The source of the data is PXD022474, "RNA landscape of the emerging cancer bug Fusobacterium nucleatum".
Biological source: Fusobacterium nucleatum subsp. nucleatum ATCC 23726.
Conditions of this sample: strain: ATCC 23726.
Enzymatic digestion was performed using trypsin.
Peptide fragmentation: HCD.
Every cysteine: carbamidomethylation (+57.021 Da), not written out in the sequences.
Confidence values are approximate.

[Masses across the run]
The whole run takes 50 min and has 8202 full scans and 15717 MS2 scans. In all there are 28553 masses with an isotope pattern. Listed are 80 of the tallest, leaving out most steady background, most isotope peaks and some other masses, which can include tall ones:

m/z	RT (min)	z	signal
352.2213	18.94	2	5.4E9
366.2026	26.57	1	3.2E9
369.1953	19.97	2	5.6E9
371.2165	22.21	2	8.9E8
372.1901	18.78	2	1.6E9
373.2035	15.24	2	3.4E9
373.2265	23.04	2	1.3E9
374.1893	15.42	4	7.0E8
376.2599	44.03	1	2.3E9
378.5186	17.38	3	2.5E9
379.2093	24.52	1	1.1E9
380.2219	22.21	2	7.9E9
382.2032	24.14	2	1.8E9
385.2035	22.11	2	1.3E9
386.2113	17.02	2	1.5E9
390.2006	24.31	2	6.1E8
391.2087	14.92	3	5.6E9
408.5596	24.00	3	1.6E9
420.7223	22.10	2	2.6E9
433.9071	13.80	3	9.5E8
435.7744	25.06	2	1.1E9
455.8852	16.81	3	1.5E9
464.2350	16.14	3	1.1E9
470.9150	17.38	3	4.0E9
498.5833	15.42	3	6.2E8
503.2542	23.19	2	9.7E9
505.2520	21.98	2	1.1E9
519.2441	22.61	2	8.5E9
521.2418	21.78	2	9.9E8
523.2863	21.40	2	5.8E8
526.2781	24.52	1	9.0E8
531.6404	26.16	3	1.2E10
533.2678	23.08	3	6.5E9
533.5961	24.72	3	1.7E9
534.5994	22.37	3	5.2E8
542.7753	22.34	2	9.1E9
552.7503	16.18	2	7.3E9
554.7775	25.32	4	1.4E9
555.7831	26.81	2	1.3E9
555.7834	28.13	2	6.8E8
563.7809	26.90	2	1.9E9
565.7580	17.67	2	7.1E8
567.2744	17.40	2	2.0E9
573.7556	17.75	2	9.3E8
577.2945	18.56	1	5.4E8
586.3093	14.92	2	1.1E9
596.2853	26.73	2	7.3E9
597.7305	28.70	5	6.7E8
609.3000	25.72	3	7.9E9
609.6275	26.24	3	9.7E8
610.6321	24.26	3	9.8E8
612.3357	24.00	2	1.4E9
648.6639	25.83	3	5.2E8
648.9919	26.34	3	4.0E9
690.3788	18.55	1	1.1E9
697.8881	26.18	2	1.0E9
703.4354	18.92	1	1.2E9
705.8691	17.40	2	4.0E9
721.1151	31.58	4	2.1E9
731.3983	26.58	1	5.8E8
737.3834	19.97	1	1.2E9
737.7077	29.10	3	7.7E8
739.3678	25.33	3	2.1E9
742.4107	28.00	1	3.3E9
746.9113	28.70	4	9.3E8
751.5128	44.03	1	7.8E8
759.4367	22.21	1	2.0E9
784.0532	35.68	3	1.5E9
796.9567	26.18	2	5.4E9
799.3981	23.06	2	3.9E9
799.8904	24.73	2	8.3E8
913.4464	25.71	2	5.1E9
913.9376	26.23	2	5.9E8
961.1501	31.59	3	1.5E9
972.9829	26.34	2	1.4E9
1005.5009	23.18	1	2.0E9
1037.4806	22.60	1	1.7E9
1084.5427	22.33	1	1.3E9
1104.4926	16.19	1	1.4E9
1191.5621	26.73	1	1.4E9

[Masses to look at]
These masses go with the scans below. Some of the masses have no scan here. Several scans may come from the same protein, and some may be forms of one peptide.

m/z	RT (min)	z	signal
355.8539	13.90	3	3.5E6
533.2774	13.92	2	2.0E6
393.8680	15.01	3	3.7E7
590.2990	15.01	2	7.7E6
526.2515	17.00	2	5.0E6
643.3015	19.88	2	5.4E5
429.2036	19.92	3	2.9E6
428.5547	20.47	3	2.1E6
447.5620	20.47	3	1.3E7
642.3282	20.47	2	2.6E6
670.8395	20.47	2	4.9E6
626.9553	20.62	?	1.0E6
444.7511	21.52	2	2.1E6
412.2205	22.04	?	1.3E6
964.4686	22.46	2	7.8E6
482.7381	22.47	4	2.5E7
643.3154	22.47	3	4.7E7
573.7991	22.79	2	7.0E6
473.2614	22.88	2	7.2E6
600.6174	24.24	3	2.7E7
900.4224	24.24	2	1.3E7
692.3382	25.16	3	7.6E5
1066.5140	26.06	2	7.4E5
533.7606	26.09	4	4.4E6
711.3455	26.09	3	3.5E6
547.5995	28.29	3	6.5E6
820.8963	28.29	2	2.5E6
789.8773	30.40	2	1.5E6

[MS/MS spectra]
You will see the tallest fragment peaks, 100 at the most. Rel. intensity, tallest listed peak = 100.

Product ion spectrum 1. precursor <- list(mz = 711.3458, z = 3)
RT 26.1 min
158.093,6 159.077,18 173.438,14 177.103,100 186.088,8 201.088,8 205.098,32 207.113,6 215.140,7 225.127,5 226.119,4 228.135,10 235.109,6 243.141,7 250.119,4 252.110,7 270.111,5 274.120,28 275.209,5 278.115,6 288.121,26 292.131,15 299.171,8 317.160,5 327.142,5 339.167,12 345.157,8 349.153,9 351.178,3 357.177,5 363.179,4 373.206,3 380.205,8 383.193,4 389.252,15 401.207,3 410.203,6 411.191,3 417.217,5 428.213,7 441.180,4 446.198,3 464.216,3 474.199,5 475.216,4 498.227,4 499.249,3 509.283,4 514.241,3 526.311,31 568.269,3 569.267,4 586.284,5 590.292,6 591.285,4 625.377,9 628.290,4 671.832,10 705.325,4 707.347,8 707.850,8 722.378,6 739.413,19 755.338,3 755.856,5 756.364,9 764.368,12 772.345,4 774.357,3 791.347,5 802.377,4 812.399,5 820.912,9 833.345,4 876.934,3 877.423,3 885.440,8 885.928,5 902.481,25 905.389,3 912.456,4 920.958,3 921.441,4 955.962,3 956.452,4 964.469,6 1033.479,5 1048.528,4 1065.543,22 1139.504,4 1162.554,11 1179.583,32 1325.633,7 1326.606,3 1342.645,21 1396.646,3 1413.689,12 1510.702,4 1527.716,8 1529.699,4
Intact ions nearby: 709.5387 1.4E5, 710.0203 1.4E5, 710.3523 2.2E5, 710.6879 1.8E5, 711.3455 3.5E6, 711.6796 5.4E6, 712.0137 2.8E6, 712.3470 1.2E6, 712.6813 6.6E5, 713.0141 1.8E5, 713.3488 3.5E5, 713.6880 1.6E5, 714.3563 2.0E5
ID: GFSAELNAYNYYNVHNKK [very strong, 99%]
Annotated peaks: 158.093 int(NA-CO), 159.077 int(SA), 177.103 a2+, 186.088 int(NA), 201.088 int(AE), 205.098 b2+, 207.113 int(FS-CO), 228.135 int(LN), 235.109 int(FS), 250.119 int(YN-CO), 252.110 int(HN), 274.120 b3-H2O+, 275.209 y2+, 278.115 int(YN), 288.121 int(SAE), 292.131 b3+, 299.171 int(LNA), 339.167 int(ELN-H2O), 345.157 b4-H2O+, 349.153 int(NAY), 351.178 int(NVH), 357.177 int(ELN), 380.205 int(HNK), 389.252 y3+, 428.213 int(AELN), 474.199 b5-H2O+, 509.283 y4-NH3+, 514.241 int(YNVH), 526.311 y4+, 590.292 y9++, 625.377 y5+, 671.832 y10++, 707.347 y11++, 707.850 y11++ iso1, 739.413 y6+, 755.856 y12-NH3++, 756.364 y12-NH3++ iso1, 764.368 y12++, 812.399 y13-NH3++, 820.912 y13++, 876.934 y14-NH3++, 885.440 y14++, 902.481 y7+, 912.456 y15-NH3++, 920.958 y15++, 955.962 y16-NH3++, 964.469 y16++, 1048.528 y8-NH3+, 1065.543 y8+, 1162.554 y9-NH3+, 1179.583 y9+, 1325.633 y10-NH3+, 1342.645 y10+, 1396.646 y11-NH3+, 1413.689 y11+, 1510.702 y12-NH3+, 1527.716 y12+

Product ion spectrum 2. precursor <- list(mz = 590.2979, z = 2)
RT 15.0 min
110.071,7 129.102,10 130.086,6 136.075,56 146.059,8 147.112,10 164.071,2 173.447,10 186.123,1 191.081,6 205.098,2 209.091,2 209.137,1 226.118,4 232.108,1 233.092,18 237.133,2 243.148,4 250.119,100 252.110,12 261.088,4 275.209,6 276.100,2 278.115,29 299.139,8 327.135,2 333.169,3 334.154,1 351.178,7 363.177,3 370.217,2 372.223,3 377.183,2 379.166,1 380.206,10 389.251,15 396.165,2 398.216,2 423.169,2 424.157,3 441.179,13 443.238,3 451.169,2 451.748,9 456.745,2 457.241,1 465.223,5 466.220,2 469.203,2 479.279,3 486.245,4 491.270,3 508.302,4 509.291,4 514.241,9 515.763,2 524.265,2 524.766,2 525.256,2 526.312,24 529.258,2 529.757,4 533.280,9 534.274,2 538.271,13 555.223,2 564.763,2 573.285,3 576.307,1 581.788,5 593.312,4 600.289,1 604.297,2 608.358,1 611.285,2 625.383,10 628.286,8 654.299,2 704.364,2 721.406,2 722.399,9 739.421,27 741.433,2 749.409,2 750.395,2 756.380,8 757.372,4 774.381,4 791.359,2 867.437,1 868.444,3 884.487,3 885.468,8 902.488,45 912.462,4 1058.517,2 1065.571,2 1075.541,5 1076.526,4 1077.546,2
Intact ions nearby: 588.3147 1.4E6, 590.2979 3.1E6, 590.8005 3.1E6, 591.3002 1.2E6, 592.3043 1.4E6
Against scan 1, the neutral mass is about 952.43 Da lighter. Recurring here: that scan's y2+, y3+, y4+, y5+, y6+ and y7+.
ID: NYYNVHNKK [very strong, 99%]
Annotated peaks: 110.071 immonium H, 129.102 y1-H2O+, 130.086 y1-NH3+, 136.075 immonium Y, 147.112 y1+, 243.148 int(NK), 250.119 a2+, 252.110 int(HN), 261.088 b2-NH3+, 275.209 y2+, 278.115 b2+, 299.139 int(YY-CO), 327.135 int(YY), 351.178 int(NVH), 370.217 y6++, 372.223 y3-NH3+, 377.183 int(YNV), 380.206 int(HNK), 389.251 y3+, 423.169 b3-H2O+, 424.157 b3-NH3+, 441.179 b3+, 443.238 y7-NH3++, 451.748 y7++, 465.223 int(NVHN), 508.302 y4-H2O+, 509.291 y4-NH3+, 514.241 int(YNVH), 524.766 y8-NH3++, 526.312 y4+, 533.280 y8++, 555.223 b4+, 581.788 parent-NH3++, 608.358 y5-NH3+, 625.383 y5+, 654.299 b5+, 722.399 y6-NH3+, 739.421 y6+, 791.359 b6+, 885.468 y7-NH3+, 902.488 y7+

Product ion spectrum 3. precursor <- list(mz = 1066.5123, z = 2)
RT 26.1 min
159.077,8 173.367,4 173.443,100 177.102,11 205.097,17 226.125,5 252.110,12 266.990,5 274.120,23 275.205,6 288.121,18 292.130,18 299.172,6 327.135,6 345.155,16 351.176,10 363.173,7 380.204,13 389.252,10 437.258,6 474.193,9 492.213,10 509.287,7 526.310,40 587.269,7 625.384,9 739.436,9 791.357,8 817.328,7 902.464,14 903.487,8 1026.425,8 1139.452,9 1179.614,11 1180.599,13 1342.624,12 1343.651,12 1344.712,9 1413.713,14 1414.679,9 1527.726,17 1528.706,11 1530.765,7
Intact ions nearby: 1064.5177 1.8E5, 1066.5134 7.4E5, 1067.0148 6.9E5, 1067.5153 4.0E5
Same neutral mass as scan 1, in a different charge state and at about the same time. Shared peaks include scan 1's b2+, b3+, y2+, y3+, y4+, y5+, y11+ and y12+.
ID: GFSAELNAYNYYNVHNKK [very strong, 99%]
Annotated peaks: 159.077 int(SA), 177.102 a2+, 205.097 b2+, 252.110 int(HN), 274.120 b3-H2O+, 275.205 y2+, 288.121 int(SAE), 292.130 b3+, 299.172 int(LNA), 327.135 int(YY), 345.155 b4-H2O+, 351.176 int(NVH), 363.173 b4+, 380.204 int(HNK), 389.252 y3+, 474.193 b5-H2O+, 492.213 b5+, 509.287 y4-NH3+, 526.310 y4+, 625.384 y5+, 1179.614 y9+, 1413.713 y11+, 1527.726 y12+

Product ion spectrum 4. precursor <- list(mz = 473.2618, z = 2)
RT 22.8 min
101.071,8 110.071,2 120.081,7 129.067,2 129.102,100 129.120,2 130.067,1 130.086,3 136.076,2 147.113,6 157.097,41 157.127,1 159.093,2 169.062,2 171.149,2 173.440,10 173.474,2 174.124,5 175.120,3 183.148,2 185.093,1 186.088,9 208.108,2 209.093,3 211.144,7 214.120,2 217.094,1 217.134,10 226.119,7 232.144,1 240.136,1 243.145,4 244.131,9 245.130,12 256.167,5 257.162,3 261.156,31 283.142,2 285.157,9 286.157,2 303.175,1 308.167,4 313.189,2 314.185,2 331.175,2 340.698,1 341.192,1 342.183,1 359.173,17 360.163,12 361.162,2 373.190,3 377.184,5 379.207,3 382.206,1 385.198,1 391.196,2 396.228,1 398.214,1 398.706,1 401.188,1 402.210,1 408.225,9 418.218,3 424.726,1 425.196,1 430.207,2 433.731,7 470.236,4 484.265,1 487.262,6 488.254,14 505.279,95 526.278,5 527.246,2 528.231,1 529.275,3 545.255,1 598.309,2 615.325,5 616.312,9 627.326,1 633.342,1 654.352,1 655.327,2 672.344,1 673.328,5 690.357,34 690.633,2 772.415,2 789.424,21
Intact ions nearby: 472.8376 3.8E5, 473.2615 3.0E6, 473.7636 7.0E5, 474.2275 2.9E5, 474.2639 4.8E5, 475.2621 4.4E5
ID: GVVGQPFNK [very strong, 99%]
Annotated peaks: 101.071 immonium Q, 120.081 immonium F, 129.102 a2+, 130.086 y1-NH3+, 147.113 y1+, 157.097 b2+, 186.088 int(GQ), 217.134 int(PF-CO), 226.119 int(QP), 243.145 y2-H2O+, 244.131 y2-NH3+, 245.130 int(PF), 256.167 b3+, 261.156 y2+, 283.142 int(GQP), 285.157 int(VGQ), 313.189 b4+, 359.173 int(PFN), 373.190 int(QPF), 382.206 int(VGQP), 391.196 y3-NH3+, 408.225 y3+, 430.207 int(GQPF), 488.254 y4-NH3+, 505.279 y4+, 616.312 y5-NH3+, 633.342 y5+, 673.328 y6-NH3+, 690.357 y6+, 789.424 y7+

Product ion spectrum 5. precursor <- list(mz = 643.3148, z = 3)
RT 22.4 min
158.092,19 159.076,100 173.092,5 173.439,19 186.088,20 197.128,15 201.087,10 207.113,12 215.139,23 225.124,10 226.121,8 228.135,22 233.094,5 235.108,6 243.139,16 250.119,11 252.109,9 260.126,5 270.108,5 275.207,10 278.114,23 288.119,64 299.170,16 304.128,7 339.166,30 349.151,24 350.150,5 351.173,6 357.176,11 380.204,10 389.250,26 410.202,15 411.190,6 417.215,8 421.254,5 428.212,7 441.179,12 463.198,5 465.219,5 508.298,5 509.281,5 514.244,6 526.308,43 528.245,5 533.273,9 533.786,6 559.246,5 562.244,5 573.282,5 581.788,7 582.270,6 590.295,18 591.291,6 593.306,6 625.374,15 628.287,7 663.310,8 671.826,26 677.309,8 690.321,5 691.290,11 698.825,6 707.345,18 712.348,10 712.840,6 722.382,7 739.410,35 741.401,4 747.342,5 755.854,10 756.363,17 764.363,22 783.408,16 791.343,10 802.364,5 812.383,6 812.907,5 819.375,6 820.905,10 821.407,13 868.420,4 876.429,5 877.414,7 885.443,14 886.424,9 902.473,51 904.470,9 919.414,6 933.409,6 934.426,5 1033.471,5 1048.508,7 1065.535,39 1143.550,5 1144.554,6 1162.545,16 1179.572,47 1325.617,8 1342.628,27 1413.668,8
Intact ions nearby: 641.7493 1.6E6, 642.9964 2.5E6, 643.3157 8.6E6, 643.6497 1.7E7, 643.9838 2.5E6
Compared with scan 3, this peptide measures about 204.09 Da lighter. Recurring here: that scan's y2+, y3+, y4+ and y5+. Moved by the same mass: scan 3's b5+ to 288.119 (b3+ here).
ID: SAELNAYNYYNVHNKK [very strong, 99%]
Annotated peaks: 158.092 int(NA-CO), 159.076 b2+, 173.092 int(AE-CO), 186.088 int(NA), 201.087 int(AE), 207.113 int(AY-CO), 228.135 int(LN), 235.108 int(AY), 250.119 int(YN-CO), 252.109 int(HN), 260.126 a3+, 270.108 b3-H2O+, 275.207 y2+, 278.114 int(YN), 288.119 b3+, 299.170 int(LNA), 339.166 int(ELN-H2O), 349.151 int(NAY), 351.173 int(NVH), 357.176 int(ELN), 380.204 int(HNK), 389.250 y3+, 428.212 int(AELN), 465.219 int(NVHN), 508.298 y4-H2O+, 509.281 y4-NH3+, 526.308 y4+, 533.273 y8++, 581.788 y9-NH3++, 590.295 y9++, 625.374 y5+, 663.310 y10-NH3++, 671.826 y10++, 698.825 y11-NH3++, 707.345 y11++, 722.382 y6-NH3+, 739.410 y6+, 755.854 y12-NH3++, 764.363 y12++, 812.383 y13-NH3++, 820.905 y13++, 821.407 y13++ iso1, 876.429 y14-H2O++, 885.443 y14++, 902.473 y7+, 1048.508 y8-NH3+, 1065.535 y8+, 1162.545 y9-NH3+, 1179.572 y9+, 1325.617 y10-NH3+, 1342.628 y10+, 1413.668 y11+

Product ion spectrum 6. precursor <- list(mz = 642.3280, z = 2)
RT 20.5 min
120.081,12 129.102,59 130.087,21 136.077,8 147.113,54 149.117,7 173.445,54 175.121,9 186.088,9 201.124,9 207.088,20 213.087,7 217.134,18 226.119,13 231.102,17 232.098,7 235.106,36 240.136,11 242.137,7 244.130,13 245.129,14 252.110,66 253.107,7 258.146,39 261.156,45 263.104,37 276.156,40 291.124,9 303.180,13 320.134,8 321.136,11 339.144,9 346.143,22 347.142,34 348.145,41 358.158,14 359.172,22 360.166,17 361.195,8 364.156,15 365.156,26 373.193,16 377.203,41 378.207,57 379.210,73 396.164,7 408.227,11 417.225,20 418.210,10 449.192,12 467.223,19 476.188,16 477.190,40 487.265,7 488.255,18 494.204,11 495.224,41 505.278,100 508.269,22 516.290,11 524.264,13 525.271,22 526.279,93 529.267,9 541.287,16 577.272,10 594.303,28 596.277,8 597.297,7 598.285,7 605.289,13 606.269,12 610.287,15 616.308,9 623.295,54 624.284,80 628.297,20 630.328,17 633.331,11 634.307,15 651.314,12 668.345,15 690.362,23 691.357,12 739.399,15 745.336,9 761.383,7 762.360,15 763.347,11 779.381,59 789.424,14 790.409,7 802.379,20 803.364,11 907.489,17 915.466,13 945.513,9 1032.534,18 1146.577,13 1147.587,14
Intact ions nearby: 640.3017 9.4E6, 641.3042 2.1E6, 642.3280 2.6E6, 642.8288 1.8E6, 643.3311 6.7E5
Against scan 4, the neutral mass is about 338.13 Da heavier. Recurring here: scan 4's y1+, y2+, y3+, y4+, y5+, y6+ and y7+. Shifted by that mass: scan 4's b2+ to 495.224 (b5+ here), b3+ to 594.303 (b6+ here), b4+ to 651.314 (b7+ here).
ID: HNSGVVGQPFNK [very strong, 99%]
Annotated peaks: 120.081 immonium F, 129.102 y1-H2O+, 130.087 y1-NH3+, 147.113 y1+, 244.130 y2-NH3+, 252.110 b2+, 261.156 y2+, 321.136 b3-H2O+, 339.144 b3+, 359.172 int(PFN), 396.164 b4+, 408.227 y3+, 487.265 y4-H2O+, 488.255 y4-NH3+, 495.224 b5+, 505.278 y4+, 508.269 y10-NH3++, 577.272 b6-NH3+, 594.303 b6+, 616.308 y5-NH3+, 633.331 y5+, 634.307 b7-NH3+, 651.314 b7+, 690.362 y6+, 761.383 b8-H2O+, 762.360 b8-NH3+, 779.381 b8+, 789.424 y7+, 945.513 y9+, 1032.534 y10+, 1146.577 y11+, 1147.587 y11+ iso1

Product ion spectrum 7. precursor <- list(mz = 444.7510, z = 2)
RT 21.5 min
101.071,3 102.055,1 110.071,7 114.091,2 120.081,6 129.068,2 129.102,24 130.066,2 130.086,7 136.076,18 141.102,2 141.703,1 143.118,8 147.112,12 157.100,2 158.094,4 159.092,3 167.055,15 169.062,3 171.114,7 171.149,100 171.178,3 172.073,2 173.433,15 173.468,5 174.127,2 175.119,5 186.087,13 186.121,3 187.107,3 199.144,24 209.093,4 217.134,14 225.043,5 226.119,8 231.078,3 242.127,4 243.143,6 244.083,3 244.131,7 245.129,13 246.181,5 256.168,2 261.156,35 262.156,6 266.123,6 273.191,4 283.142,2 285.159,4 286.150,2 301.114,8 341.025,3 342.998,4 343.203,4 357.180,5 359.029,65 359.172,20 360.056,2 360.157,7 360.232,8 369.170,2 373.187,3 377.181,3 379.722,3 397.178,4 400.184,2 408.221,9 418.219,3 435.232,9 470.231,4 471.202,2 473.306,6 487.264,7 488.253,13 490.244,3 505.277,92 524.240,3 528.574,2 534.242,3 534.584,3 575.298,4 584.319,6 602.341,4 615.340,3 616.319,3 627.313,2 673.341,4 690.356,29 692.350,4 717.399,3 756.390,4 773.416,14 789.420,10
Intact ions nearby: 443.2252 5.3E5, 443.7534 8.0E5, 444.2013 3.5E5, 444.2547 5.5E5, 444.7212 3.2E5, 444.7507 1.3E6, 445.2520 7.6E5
Against scan 4, this peptide measures about 57.02 Da lighter. Shared peaks include scan 4's y1+, y2+, y3+, y4+, y6+ and y7+. Shifted by that mass: that scan's b3+ to 199.144 (b2+ here), b4+ to 256.168 (b3+ here).
ID: VVGQPFNK [very strong, 99%]
Annotated peaks: 101.071 immonium Q, 120.081 immonium F, 129.102 y1-H2O+, 130.086 y1-NH3+, 147.112 y1+, 171.149 a2+, 186.087 int(GQ), 199.144 b2+, 217.134 int(PF-CO), 226.119 int(QP), 243.143 y2-H2O+, 244.131 y2-NH3+, 245.129 int(PF), 256.168 b3+, 261.156 y2+, 283.142 int(GQP), 359.172 int(PFN), 373.187 int(QPF), 408.221 y3+, 487.264 y4-H2O+, 488.253 y4-NH3+, 505.277 y4+, 616.319 y5-NH3+, 673.341 y6-NH3+, 690.356 y6+, 789.420 y7+

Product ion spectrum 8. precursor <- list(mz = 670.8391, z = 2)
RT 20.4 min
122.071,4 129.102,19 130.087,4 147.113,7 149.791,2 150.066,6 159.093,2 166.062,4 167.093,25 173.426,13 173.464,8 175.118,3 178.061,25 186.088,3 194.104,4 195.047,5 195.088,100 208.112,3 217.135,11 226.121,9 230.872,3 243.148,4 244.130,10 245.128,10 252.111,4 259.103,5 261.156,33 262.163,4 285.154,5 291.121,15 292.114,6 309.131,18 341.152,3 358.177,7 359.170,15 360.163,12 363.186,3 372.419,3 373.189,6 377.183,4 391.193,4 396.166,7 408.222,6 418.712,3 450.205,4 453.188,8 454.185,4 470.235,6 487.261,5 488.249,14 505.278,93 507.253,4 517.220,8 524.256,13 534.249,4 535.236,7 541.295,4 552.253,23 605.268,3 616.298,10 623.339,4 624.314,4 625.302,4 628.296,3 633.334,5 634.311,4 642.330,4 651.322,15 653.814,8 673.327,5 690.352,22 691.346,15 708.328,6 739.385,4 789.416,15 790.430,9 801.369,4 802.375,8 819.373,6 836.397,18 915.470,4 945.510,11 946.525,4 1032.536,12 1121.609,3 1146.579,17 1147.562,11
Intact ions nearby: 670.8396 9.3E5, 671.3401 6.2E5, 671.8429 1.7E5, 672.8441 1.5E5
Against scan 6, the neutral mass is about 57.02 Da heavier. The two peak together, so the shorter may have broken off the longer in the ion source. Recurring here: scan 6's y3+, y4+, y5+, y6+, y7+, y9+, y10+ and y11+. Shifted by that mass: that scan's b2+ to 309.131 (b3+ here), b3+ to 396.166 (b4+ here), b4+ to 453.188 (b5+ here), b5+ to 552.253 (b6+ here), b6+ to 651.322 (b7+ here).
ID: GHNSGVVGQPFNK [very strong, 99%]
Annotated peaks: 129.102 y1-H2O+, 130.087 y1-NH3+, 147.113 y1+, 167.093 a2+, 186.088 int(GQ), 195.088 b2+, 217.135 int(PF-CO), 226.121 int(QP), 244.130 y2-NH3+, 245.128 int(PF), 252.111 int(HN), 259.103 int(NSG), 261.156 y2+, 285.154 int(VGQ), 291.121 b3-H2O+, 309.131 b3+, 359.170 int(PFN), 373.189 int(QPF), 391.193 y3-NH3+, 396.166 b4+, 408.222 y3+, 418.712 b9++, 453.188 b5+, 488.249 y4-NH3+, 505.278 y4+, 524.256 a6+, 534.249 b6-H2O+, 535.236 b6-NH3+, 552.253 b6+, 616.298 y5-NH3+, 633.334 y5+, 642.330 y12++, 651.322 b7+, 673.327 y6-NH3+, 690.352 y6+, 708.328 b8+, 789.416 y7+, 819.373 b9-NH3+, 836.397 b9+, 945.510 y9+, 1032.536 y10+, 1146.579 y11+

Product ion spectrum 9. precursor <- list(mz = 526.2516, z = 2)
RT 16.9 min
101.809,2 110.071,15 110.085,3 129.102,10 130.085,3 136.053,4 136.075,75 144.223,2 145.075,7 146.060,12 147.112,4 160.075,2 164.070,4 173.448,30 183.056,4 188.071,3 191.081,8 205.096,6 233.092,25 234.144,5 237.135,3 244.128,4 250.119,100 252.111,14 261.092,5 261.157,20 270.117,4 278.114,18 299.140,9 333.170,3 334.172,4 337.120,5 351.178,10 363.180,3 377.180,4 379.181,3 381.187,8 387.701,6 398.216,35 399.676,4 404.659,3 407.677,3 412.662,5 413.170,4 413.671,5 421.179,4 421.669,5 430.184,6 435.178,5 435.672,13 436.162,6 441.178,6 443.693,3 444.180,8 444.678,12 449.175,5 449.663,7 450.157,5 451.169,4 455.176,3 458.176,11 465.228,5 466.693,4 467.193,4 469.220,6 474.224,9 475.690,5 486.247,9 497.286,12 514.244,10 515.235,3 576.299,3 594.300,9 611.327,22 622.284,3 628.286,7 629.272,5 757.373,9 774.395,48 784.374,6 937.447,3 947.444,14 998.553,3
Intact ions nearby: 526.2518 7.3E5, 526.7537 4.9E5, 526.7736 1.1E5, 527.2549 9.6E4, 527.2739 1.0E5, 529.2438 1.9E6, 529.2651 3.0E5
Against scan 2, the neutral mass is about 128.09 Da lighter. Recurring here: that scan's b2+, b3+ and y1+. Moved by the same mass: that scan's y3+ to 261.157 (y2+ here), y4+ to 398.216 (y3+ here), y5+ to 497.286 (y4+ here), y6+ to 611.327 (y5+ here), y7+ to 774.395 (y6+ here).
ID: NYYNVHNK [very strong, 99%]
Annotated peaks: 110.071 immonium H, 129.102 y1-H2O+, 130.085 y1-NH3+, 136.075 immonium Y, 147.112 y1+, 237.135 int(VH), 244.128 y2-NH3+, 250.119 a2+, 252.111 int(HN), 261.092 b2-NH3+, 261.157 y2+, 278.114 b2+, 351.178 int(NVH), 379.181 y6-NH3++, 381.187 y3-NH3+, 387.701 y6++, 398.216 y3+, 441.178 b3+, 497.286 y4+, 514.244 int(YNVH), 594.300 y5-NH3+, 611.327 y5+, 757.373 y6-NH3+, 774.395 y6+, 937.447 y7+

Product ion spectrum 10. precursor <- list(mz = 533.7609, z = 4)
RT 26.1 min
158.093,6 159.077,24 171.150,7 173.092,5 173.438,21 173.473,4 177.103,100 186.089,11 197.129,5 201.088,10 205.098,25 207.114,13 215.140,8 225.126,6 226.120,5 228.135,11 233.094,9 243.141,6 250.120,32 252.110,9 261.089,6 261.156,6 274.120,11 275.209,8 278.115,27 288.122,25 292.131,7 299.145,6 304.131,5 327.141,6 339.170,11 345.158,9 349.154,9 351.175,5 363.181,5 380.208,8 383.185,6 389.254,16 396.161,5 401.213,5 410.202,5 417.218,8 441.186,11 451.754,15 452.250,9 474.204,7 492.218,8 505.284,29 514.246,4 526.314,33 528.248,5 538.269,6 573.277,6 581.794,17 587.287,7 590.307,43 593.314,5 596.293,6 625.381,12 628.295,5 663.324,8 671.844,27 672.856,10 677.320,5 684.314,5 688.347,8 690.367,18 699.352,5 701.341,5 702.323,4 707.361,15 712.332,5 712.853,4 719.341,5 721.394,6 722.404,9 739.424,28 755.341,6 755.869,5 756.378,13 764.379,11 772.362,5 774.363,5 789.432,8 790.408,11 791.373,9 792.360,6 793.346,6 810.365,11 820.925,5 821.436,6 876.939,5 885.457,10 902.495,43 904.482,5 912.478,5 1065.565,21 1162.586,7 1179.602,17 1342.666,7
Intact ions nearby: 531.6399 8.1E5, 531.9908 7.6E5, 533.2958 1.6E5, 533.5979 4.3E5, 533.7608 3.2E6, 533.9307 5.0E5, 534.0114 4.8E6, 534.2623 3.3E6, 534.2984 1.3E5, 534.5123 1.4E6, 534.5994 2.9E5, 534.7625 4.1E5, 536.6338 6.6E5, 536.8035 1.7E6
The same neutral mass as scan 1, in a different charge state and at about the same time. The peaks in common include scan 1's y7+, y8+, y9+, y10+, y10++, y11++, y12++ and y13++.
ID: GFSAELNAYNYYNVHNKK [very strong, 99%]
Annotated peaks: 158.093 int(NA-CO), 159.077 int(SA), 177.103 a2+, 186.089 int(NA), 201.088 int(AE), 205.098 b2+, 228.135 int(LN), 250.120 int(YN-CO), 252.110 int(HN), 274.120 b3-H2O+, 275.209 y2+, 278.115 int(YN), 288.122 int(SAE), 292.131 b3+, 345.158 b4-H2O+, 349.154 int(NAY), 380.208 int(HNK), 389.254 y3+, 451.754 y7++, 474.204 b5-H2O+, 492.218 b5+, 514.246 int(YNVH), 526.314 y4+, 581.794 y9-NH3++, 587.287 b6-H2O+, 590.307 y9++, 625.381 y5+, 663.324 y10-NH3++, 671.844 y10++, 701.341 b7-H2O+, 702.323 b7-NH3+, 707.361 y11++, 719.341 b7+, 722.404 y6-NH3+, 739.424 y6+, 755.869 y12-NH3++, 764.379 y12++, 772.362 b8-H2O+, 820.925 y13++, 876.939 y14-NH3++, 885.457 y7-NH3+, 902.495 y7+, 1065.565 y8+, 1162.586 y9-NH3+, 1179.602 y9+, 1342.666 y10+

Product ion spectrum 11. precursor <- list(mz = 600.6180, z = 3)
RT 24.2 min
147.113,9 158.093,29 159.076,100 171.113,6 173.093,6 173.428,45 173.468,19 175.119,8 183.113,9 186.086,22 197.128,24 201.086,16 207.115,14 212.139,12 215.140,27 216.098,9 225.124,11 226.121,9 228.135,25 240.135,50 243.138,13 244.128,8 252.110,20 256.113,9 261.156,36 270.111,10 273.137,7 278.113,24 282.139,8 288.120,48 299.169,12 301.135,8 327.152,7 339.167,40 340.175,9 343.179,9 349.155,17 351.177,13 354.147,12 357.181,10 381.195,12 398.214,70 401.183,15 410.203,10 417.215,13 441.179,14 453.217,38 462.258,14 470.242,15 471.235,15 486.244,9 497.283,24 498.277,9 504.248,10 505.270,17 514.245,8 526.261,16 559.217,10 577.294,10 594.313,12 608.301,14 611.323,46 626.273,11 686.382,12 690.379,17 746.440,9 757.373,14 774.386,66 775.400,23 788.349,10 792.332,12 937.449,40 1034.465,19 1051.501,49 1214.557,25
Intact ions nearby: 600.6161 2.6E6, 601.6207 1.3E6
Relative to scan 5, this peptide measures about 128.09 Da lighter. Recurring here: that scan's b2+ and b3+. Moved by the same mass: scan 5's y2+ to 147.113 (y1+ here), y3+ to 261.156 (y2+ here), y4+ to 398.214 (y3+ here), y5+ to 497.283 (y4+ here), y6+ to 611.323 (y5+ here).
ID: SAELNAYNYYNVHNK [very strong, 99%]
Annotated peaks: 147.113 y1+, 158.093 int(NA-CO), 159.076 b2+, 173.093 int(AE-CO), 186.086 int(NA), 201.086 int(AE), 228.135 int(LN), 244.128 y2-NH3+, 252.110 int(HN), 261.156 y2+, 270.111 b3-H2O+, 278.113 int(YN), 288.120 b3+, 299.169 int(LNA), 351.177 int(NVH), 398.214 y3+, 441.179 int(YNY), 497.283 y4+, 611.323 y5+, 757.373 y6-NH3+, 774.386 y6+, 937.449 y7+, 1034.465 y8-NH3+, 1051.501 y8+, 1214.557 y9+

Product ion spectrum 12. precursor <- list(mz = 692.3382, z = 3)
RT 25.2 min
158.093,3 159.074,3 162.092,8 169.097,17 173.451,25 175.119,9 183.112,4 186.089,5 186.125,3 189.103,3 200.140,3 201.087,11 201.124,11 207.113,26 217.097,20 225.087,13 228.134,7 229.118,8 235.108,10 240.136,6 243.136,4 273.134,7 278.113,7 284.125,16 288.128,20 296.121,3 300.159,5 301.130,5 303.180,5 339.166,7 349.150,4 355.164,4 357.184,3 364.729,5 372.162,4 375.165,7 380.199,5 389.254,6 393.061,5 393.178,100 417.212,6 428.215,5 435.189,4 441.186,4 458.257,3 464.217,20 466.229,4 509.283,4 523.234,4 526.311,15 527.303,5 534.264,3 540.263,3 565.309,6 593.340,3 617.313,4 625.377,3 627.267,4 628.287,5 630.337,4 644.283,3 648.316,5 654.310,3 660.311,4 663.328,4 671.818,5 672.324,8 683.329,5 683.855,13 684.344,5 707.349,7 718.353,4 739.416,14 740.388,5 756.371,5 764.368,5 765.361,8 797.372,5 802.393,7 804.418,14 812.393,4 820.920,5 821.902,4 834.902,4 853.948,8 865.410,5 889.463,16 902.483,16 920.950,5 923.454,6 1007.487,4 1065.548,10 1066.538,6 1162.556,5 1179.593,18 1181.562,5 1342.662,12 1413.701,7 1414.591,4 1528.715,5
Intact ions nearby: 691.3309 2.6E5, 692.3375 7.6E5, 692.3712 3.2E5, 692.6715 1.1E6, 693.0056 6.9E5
Compared with scan 3, the neutral mass is about 57.02 Da lighter. Recurring here: that scan's y3+, y4+, y5+, y9+ and y11+. Shifted by that mass: that scan's b3+ to 235.108 (b2+ here), b5+ to 435.189 (b4+ here).
ID: FSAELNAYNYYNVHNKK [very strong, 99%]
Annotated peaks: 207.113 a2+, 217.097 b2-H2O+, 235.108 b2+, 349.150 int(NAY), 389.254 y3+, 428.215 int(AELN), 435.189 b4+, 509.283 y4-NH3+, 526.311 y4+, 625.377 y5+, 663.328 y10-NH3++, 671.818 y10++, 672.324 y10++ iso1, 707.349 y11++, 739.416 y6+, 764.368 y12++, 812.393 y13-NH3++, 820.920 y13++, 902.483 y7+, 920.950 y15++, 1065.548 y8+, 1162.556 y9-NH3+, 1179.593 y9+, 1342.662 y10+, 1413.701 y11+

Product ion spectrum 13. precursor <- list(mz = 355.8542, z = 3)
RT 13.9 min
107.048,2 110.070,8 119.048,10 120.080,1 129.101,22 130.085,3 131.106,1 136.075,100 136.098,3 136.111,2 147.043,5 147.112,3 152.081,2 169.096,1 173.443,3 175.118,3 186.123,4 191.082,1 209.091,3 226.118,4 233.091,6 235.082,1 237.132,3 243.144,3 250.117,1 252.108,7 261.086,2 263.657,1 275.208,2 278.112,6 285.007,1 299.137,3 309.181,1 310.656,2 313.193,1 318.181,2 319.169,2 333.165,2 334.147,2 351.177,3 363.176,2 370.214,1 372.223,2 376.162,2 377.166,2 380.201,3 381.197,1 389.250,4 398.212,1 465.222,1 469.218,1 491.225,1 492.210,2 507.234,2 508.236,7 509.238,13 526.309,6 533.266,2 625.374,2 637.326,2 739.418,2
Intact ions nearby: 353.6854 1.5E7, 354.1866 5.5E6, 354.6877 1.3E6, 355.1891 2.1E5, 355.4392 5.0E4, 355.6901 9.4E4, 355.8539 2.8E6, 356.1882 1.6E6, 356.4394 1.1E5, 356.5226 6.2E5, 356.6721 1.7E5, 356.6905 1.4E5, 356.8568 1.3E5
Relative to scan 2, this peptide measures about 114.04 Da lighter. Recurring here: that scan's y1+, y2+, y3+, y4+, y5+, y6+ and y6++.
ID: YYNVHNKK [strong, 95%]
Annotated peaks: 110.070 immonium H, 129.101 y1-H2O+, 130.085 y1-NH3+, 136.075 immonium Y, 147.112 y1+, 237.132 int(VH), 243.144 int(NK), 250.117 int(YN-CO), 252.108 int(HN), 263.657 y4++, 275.208 y2+, 278.112 int(YN), 299.137 a2+, 313.193 y5++, 351.177 int(NVH), 370.214 y6++, 372.223 y3-NH3+, 380.201 int(HNK), 389.250 y3+, 465.222 int(NVHN), 526.309 y4+, 625.374 y5+, 739.418 y6+

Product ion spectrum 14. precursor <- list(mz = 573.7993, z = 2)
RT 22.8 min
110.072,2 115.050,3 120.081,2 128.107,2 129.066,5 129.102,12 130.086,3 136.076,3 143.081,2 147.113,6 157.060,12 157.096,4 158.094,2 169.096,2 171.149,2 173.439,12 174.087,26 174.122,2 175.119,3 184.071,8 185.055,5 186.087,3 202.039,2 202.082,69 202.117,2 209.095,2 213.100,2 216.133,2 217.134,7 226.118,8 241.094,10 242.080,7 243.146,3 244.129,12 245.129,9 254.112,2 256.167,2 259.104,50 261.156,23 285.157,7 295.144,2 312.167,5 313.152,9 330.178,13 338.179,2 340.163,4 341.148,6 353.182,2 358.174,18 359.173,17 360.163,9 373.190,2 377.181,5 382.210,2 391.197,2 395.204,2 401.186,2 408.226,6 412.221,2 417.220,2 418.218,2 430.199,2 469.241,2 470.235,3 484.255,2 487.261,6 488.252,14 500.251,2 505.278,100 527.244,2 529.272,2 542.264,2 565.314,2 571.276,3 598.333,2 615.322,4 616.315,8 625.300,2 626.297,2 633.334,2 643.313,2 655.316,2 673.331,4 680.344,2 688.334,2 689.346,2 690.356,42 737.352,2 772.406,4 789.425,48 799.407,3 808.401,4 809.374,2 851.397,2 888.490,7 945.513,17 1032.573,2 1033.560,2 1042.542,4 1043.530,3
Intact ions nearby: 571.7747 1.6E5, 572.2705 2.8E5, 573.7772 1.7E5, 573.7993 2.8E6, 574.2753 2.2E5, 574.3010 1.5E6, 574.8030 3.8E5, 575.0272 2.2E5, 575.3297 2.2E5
Against scan 6, the neutral mass is about 137.06 Da lighter. Recurring here: that scan's y1+, y2+, y3+, y4+, y5+, y6+, y7+ and y9+. Moved by the same mass: that scan's b3+ to 202.082 (b2+ here), b4+ to 259.104 (b3+ here), b5+ to 358.174 (b4+ here).
ID: NSGVVGQPFNK [very strong, 99%]
Annotated peaks: 120.081 immonium F, 129.102 y1-H2O+, 130.086 y1-NH3+, 147.113 y1+, 157.096 int(GV), 158.094 int(GQ-CO), 174.087 a2+, 184.071 b2-H2O+, 185.055 b2-NH3+, 186.087 int(GQ), 202.082 b2+, 217.134 int(PF-CO), 226.118 int(QP), 241.094 b3-H2O+, 242.080 b3-NH3+, 243.146 y2-H2O+, 244.129 y2-NH3+, 245.129 int(PF), 256.167 int(GVV), 259.104 b3+, 261.156 y2+, 285.157 int(VGQ), 330.178 a4+, 340.163 b4-H2O+, 341.148 b4-NH3+, 358.174 b4+, 359.173 int(PFN), 373.190 int(QPF), 382.210 int(VGQP), 391.197 y3-NH3+, 408.226 y3+, 488.252 y4-NH3+, 505.278 y4+, 616.315 y5-NH3+, 625.300 b7-NH3+, 633.334 y5+, 673.331 y6-NH3+, 690.356 y6+, 772.406 y7-NH3+, 789.425 y7+, 888.490 y8+, 945.513 y9+

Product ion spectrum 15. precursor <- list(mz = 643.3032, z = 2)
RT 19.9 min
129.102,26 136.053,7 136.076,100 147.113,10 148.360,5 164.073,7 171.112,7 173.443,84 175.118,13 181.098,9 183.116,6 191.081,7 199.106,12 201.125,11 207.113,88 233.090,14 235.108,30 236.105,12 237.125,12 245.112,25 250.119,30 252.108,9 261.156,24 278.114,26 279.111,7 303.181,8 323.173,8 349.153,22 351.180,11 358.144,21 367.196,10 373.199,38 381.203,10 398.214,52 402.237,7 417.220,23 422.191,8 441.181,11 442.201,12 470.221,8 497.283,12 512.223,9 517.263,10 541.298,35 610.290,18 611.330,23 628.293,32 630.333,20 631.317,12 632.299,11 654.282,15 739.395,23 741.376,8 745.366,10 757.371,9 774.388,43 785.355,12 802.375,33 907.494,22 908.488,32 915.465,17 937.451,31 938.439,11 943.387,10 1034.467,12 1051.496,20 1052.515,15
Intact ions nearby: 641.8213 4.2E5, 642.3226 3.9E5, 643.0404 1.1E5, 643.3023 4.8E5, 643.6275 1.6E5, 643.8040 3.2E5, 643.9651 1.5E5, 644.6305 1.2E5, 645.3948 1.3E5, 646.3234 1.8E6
Relative to scan 9, the neutral mass is about 234.10 Da heavier. The peaks in common include that scan's y1+, y2+, y3+, y4+, y5+, y6+ and y7+.
ID: AYNYYNVHNK [very strong, 99%]
Annotated peaks: 129.102 y1-H2O+, 136.076 immonium Y, 147.113 y1+, 207.113 a2+, 235.108 b2+, 261.156 y2+, 349.153 b3+, 351.180 int(NVH), 398.214 y3+, 497.283 y4+, 611.330 y5+, 757.371 y6-NH3+, 774.388 y6+, 937.451 y7+, 1034.467 y8-NH3+, 1051.496 y8+

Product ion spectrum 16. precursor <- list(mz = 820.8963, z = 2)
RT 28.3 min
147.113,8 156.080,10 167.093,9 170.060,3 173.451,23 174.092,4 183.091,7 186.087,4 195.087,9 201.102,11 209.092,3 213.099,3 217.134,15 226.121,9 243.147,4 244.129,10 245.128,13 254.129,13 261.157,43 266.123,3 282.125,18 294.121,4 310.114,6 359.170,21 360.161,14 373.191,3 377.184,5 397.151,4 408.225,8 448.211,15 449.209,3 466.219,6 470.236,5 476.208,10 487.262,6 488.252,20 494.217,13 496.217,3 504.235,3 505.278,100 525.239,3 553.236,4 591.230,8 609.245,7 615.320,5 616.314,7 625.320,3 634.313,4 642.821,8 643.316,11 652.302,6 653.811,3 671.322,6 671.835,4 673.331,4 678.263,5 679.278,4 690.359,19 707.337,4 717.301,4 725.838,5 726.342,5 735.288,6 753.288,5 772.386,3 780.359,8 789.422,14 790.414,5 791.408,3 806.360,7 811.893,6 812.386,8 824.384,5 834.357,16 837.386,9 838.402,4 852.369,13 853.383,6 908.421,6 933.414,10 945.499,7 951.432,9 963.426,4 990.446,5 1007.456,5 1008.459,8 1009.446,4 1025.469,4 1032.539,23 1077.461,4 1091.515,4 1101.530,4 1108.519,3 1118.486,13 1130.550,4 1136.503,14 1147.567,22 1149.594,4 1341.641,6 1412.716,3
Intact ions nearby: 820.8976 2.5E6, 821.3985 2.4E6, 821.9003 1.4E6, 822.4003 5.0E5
Compared with scan 8, the neutral mass is about 300.11 Da heavier. The peaks in common include scan 8's y1+, y2+, y3+, y4+, y6+, y7+, y9+ and y10+. Shifted by that mass: scan 8's b3+ to 609.245 (b5+ here), b5+ to 753.288 (b7+ here), b6+ to 852.369 (b8+ here), b7+ to 951.432 (b9+ here), b8+ to 1008.459 (b10+ here).
ID: (+43.01)-WAGHNSGVVGQPFNK [strong, 90%]
Annotated peaks: 147.113 y1+, 167.093 int(GH-CO), 186.087 int(GQ), 195.087 int(GH), 217.134 int(PF-CO), 244.129 y2-NH3+, 245.128 int(PF), 261.157 y2+, 266.123 int(AGH), 359.170 int(PFN), 408.225 y3+, 487.262 y4-H2O+, 488.252 y4-NH3+, 496.217 b10-NH3++, 505.278 y4+, 591.230 b5-H2O+, 609.245 b5+, 616.314 y5-NH3+, 673.331 y6-NH3+, 678.263 b6-H2O+, 690.359 y6+, 735.288 b7-H2O+, 753.288 b7+, 772.386 y7-NH3+, 789.422 y7+, 811.893 parent-H2O++, 812.386 parent-NH3++, 834.357 b8-H2O+, 852.369 b8+, 933.414 b9-H2O+, 945.499 y9+, 951.432 b9+, 990.446 b10-H2O+, 1008.459 b10+, 1032.539 y10+, 1108.519 a11+, 1118.486 b11-H2O+, 1136.503 b11+

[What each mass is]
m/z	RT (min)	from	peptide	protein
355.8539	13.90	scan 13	YYNVHNKK	Major outer membrane protein (D5RCR8)
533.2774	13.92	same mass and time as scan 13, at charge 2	YYNVHNKK	Major outer membrane protein (D5RCR8)
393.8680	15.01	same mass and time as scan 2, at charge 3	NYYNVHNKK	Major outer membrane protein (D5RCR8)
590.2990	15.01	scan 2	NYYNVHNKK	Major outer membrane protein (D5RCR8)
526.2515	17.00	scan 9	NYYNVHNK	Major outer membrane protein (D5RCR8)
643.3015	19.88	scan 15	AYNYYNVHNK	Major outer membrane protein (D5RCR8)
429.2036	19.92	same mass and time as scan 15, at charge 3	AYNYYNVHNK	Major outer membrane protein (D5RCR8)
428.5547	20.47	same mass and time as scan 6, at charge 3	HNSGVVGQPFNK	Major outer membrane protein (D5RCR8)
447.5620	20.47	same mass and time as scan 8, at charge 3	GHNSGVVGQPFNK	Major outer membrane protein (D5RCR8)
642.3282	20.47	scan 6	HNSGVVGQPFNK	Major outer membrane protein (D5RCR8)
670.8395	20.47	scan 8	GHNSGVVGQPFNK	Major outer membrane protein (D5RCR8)
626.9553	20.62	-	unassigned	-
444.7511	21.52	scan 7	VVGQPFNK	Major outer membrane protein (D5RCR8)
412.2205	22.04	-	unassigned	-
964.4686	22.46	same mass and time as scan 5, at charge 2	SAELNAYNYYNVHNKK	Major outer membrane protein (D5RCR8)
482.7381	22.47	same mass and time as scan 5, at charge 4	SAELNAYNYYNVHNKK	Major outer membrane protein (D5RCR8)
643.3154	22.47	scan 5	SAELNAYNYYNVHNKK	Major outer membrane protein (D5RCR8)
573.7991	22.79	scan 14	NSGVVGQPFNK	Major outer membrane protein (D5RCR8)
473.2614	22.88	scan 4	GVVGQPFNK	Major outer membrane protein (D5RCR8)
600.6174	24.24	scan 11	SAELNAYNYYNVHNK	Major outer membrane protein (D5RCR8)
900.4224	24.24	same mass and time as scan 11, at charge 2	SAELNAYNYYNVHNK	Major outer membrane protein (D5RCR8)
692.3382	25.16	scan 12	FSAELNAYNYYNVHNKK	Major outer membrane protein (D5RCR8)
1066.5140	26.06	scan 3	GFSAELNAYNYYNVHNKK	Major outer membrane protein (D5RCR8)
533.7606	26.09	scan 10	GFSAELNAYNYYNVHNKK	Major outer membrane protein (D5RCR8)
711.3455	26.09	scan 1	GFSAELNAYNYYNVHNKK	Major outer membrane protein (D5RCR8)
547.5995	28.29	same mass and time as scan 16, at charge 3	(+43.01)-WAGHNSGVVGQPFNK	Major outer membrane protein (D5RCR8)
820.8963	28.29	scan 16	(+43.01)-WAGHNSGVVGQPFNK	Major outer membrane protein (D5RCR8)
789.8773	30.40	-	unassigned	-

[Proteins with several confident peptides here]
- Scans 1, 2, 3, 4, 5, 6, 7, 8, 9, 10, 11, 12, 13, 14, 15 and 16: 14 peptides of Major outer membrane protein (HMPREF0397_1003, D5RCR8). These scans cover residues 200-214 and 233-250 of its 368 residues.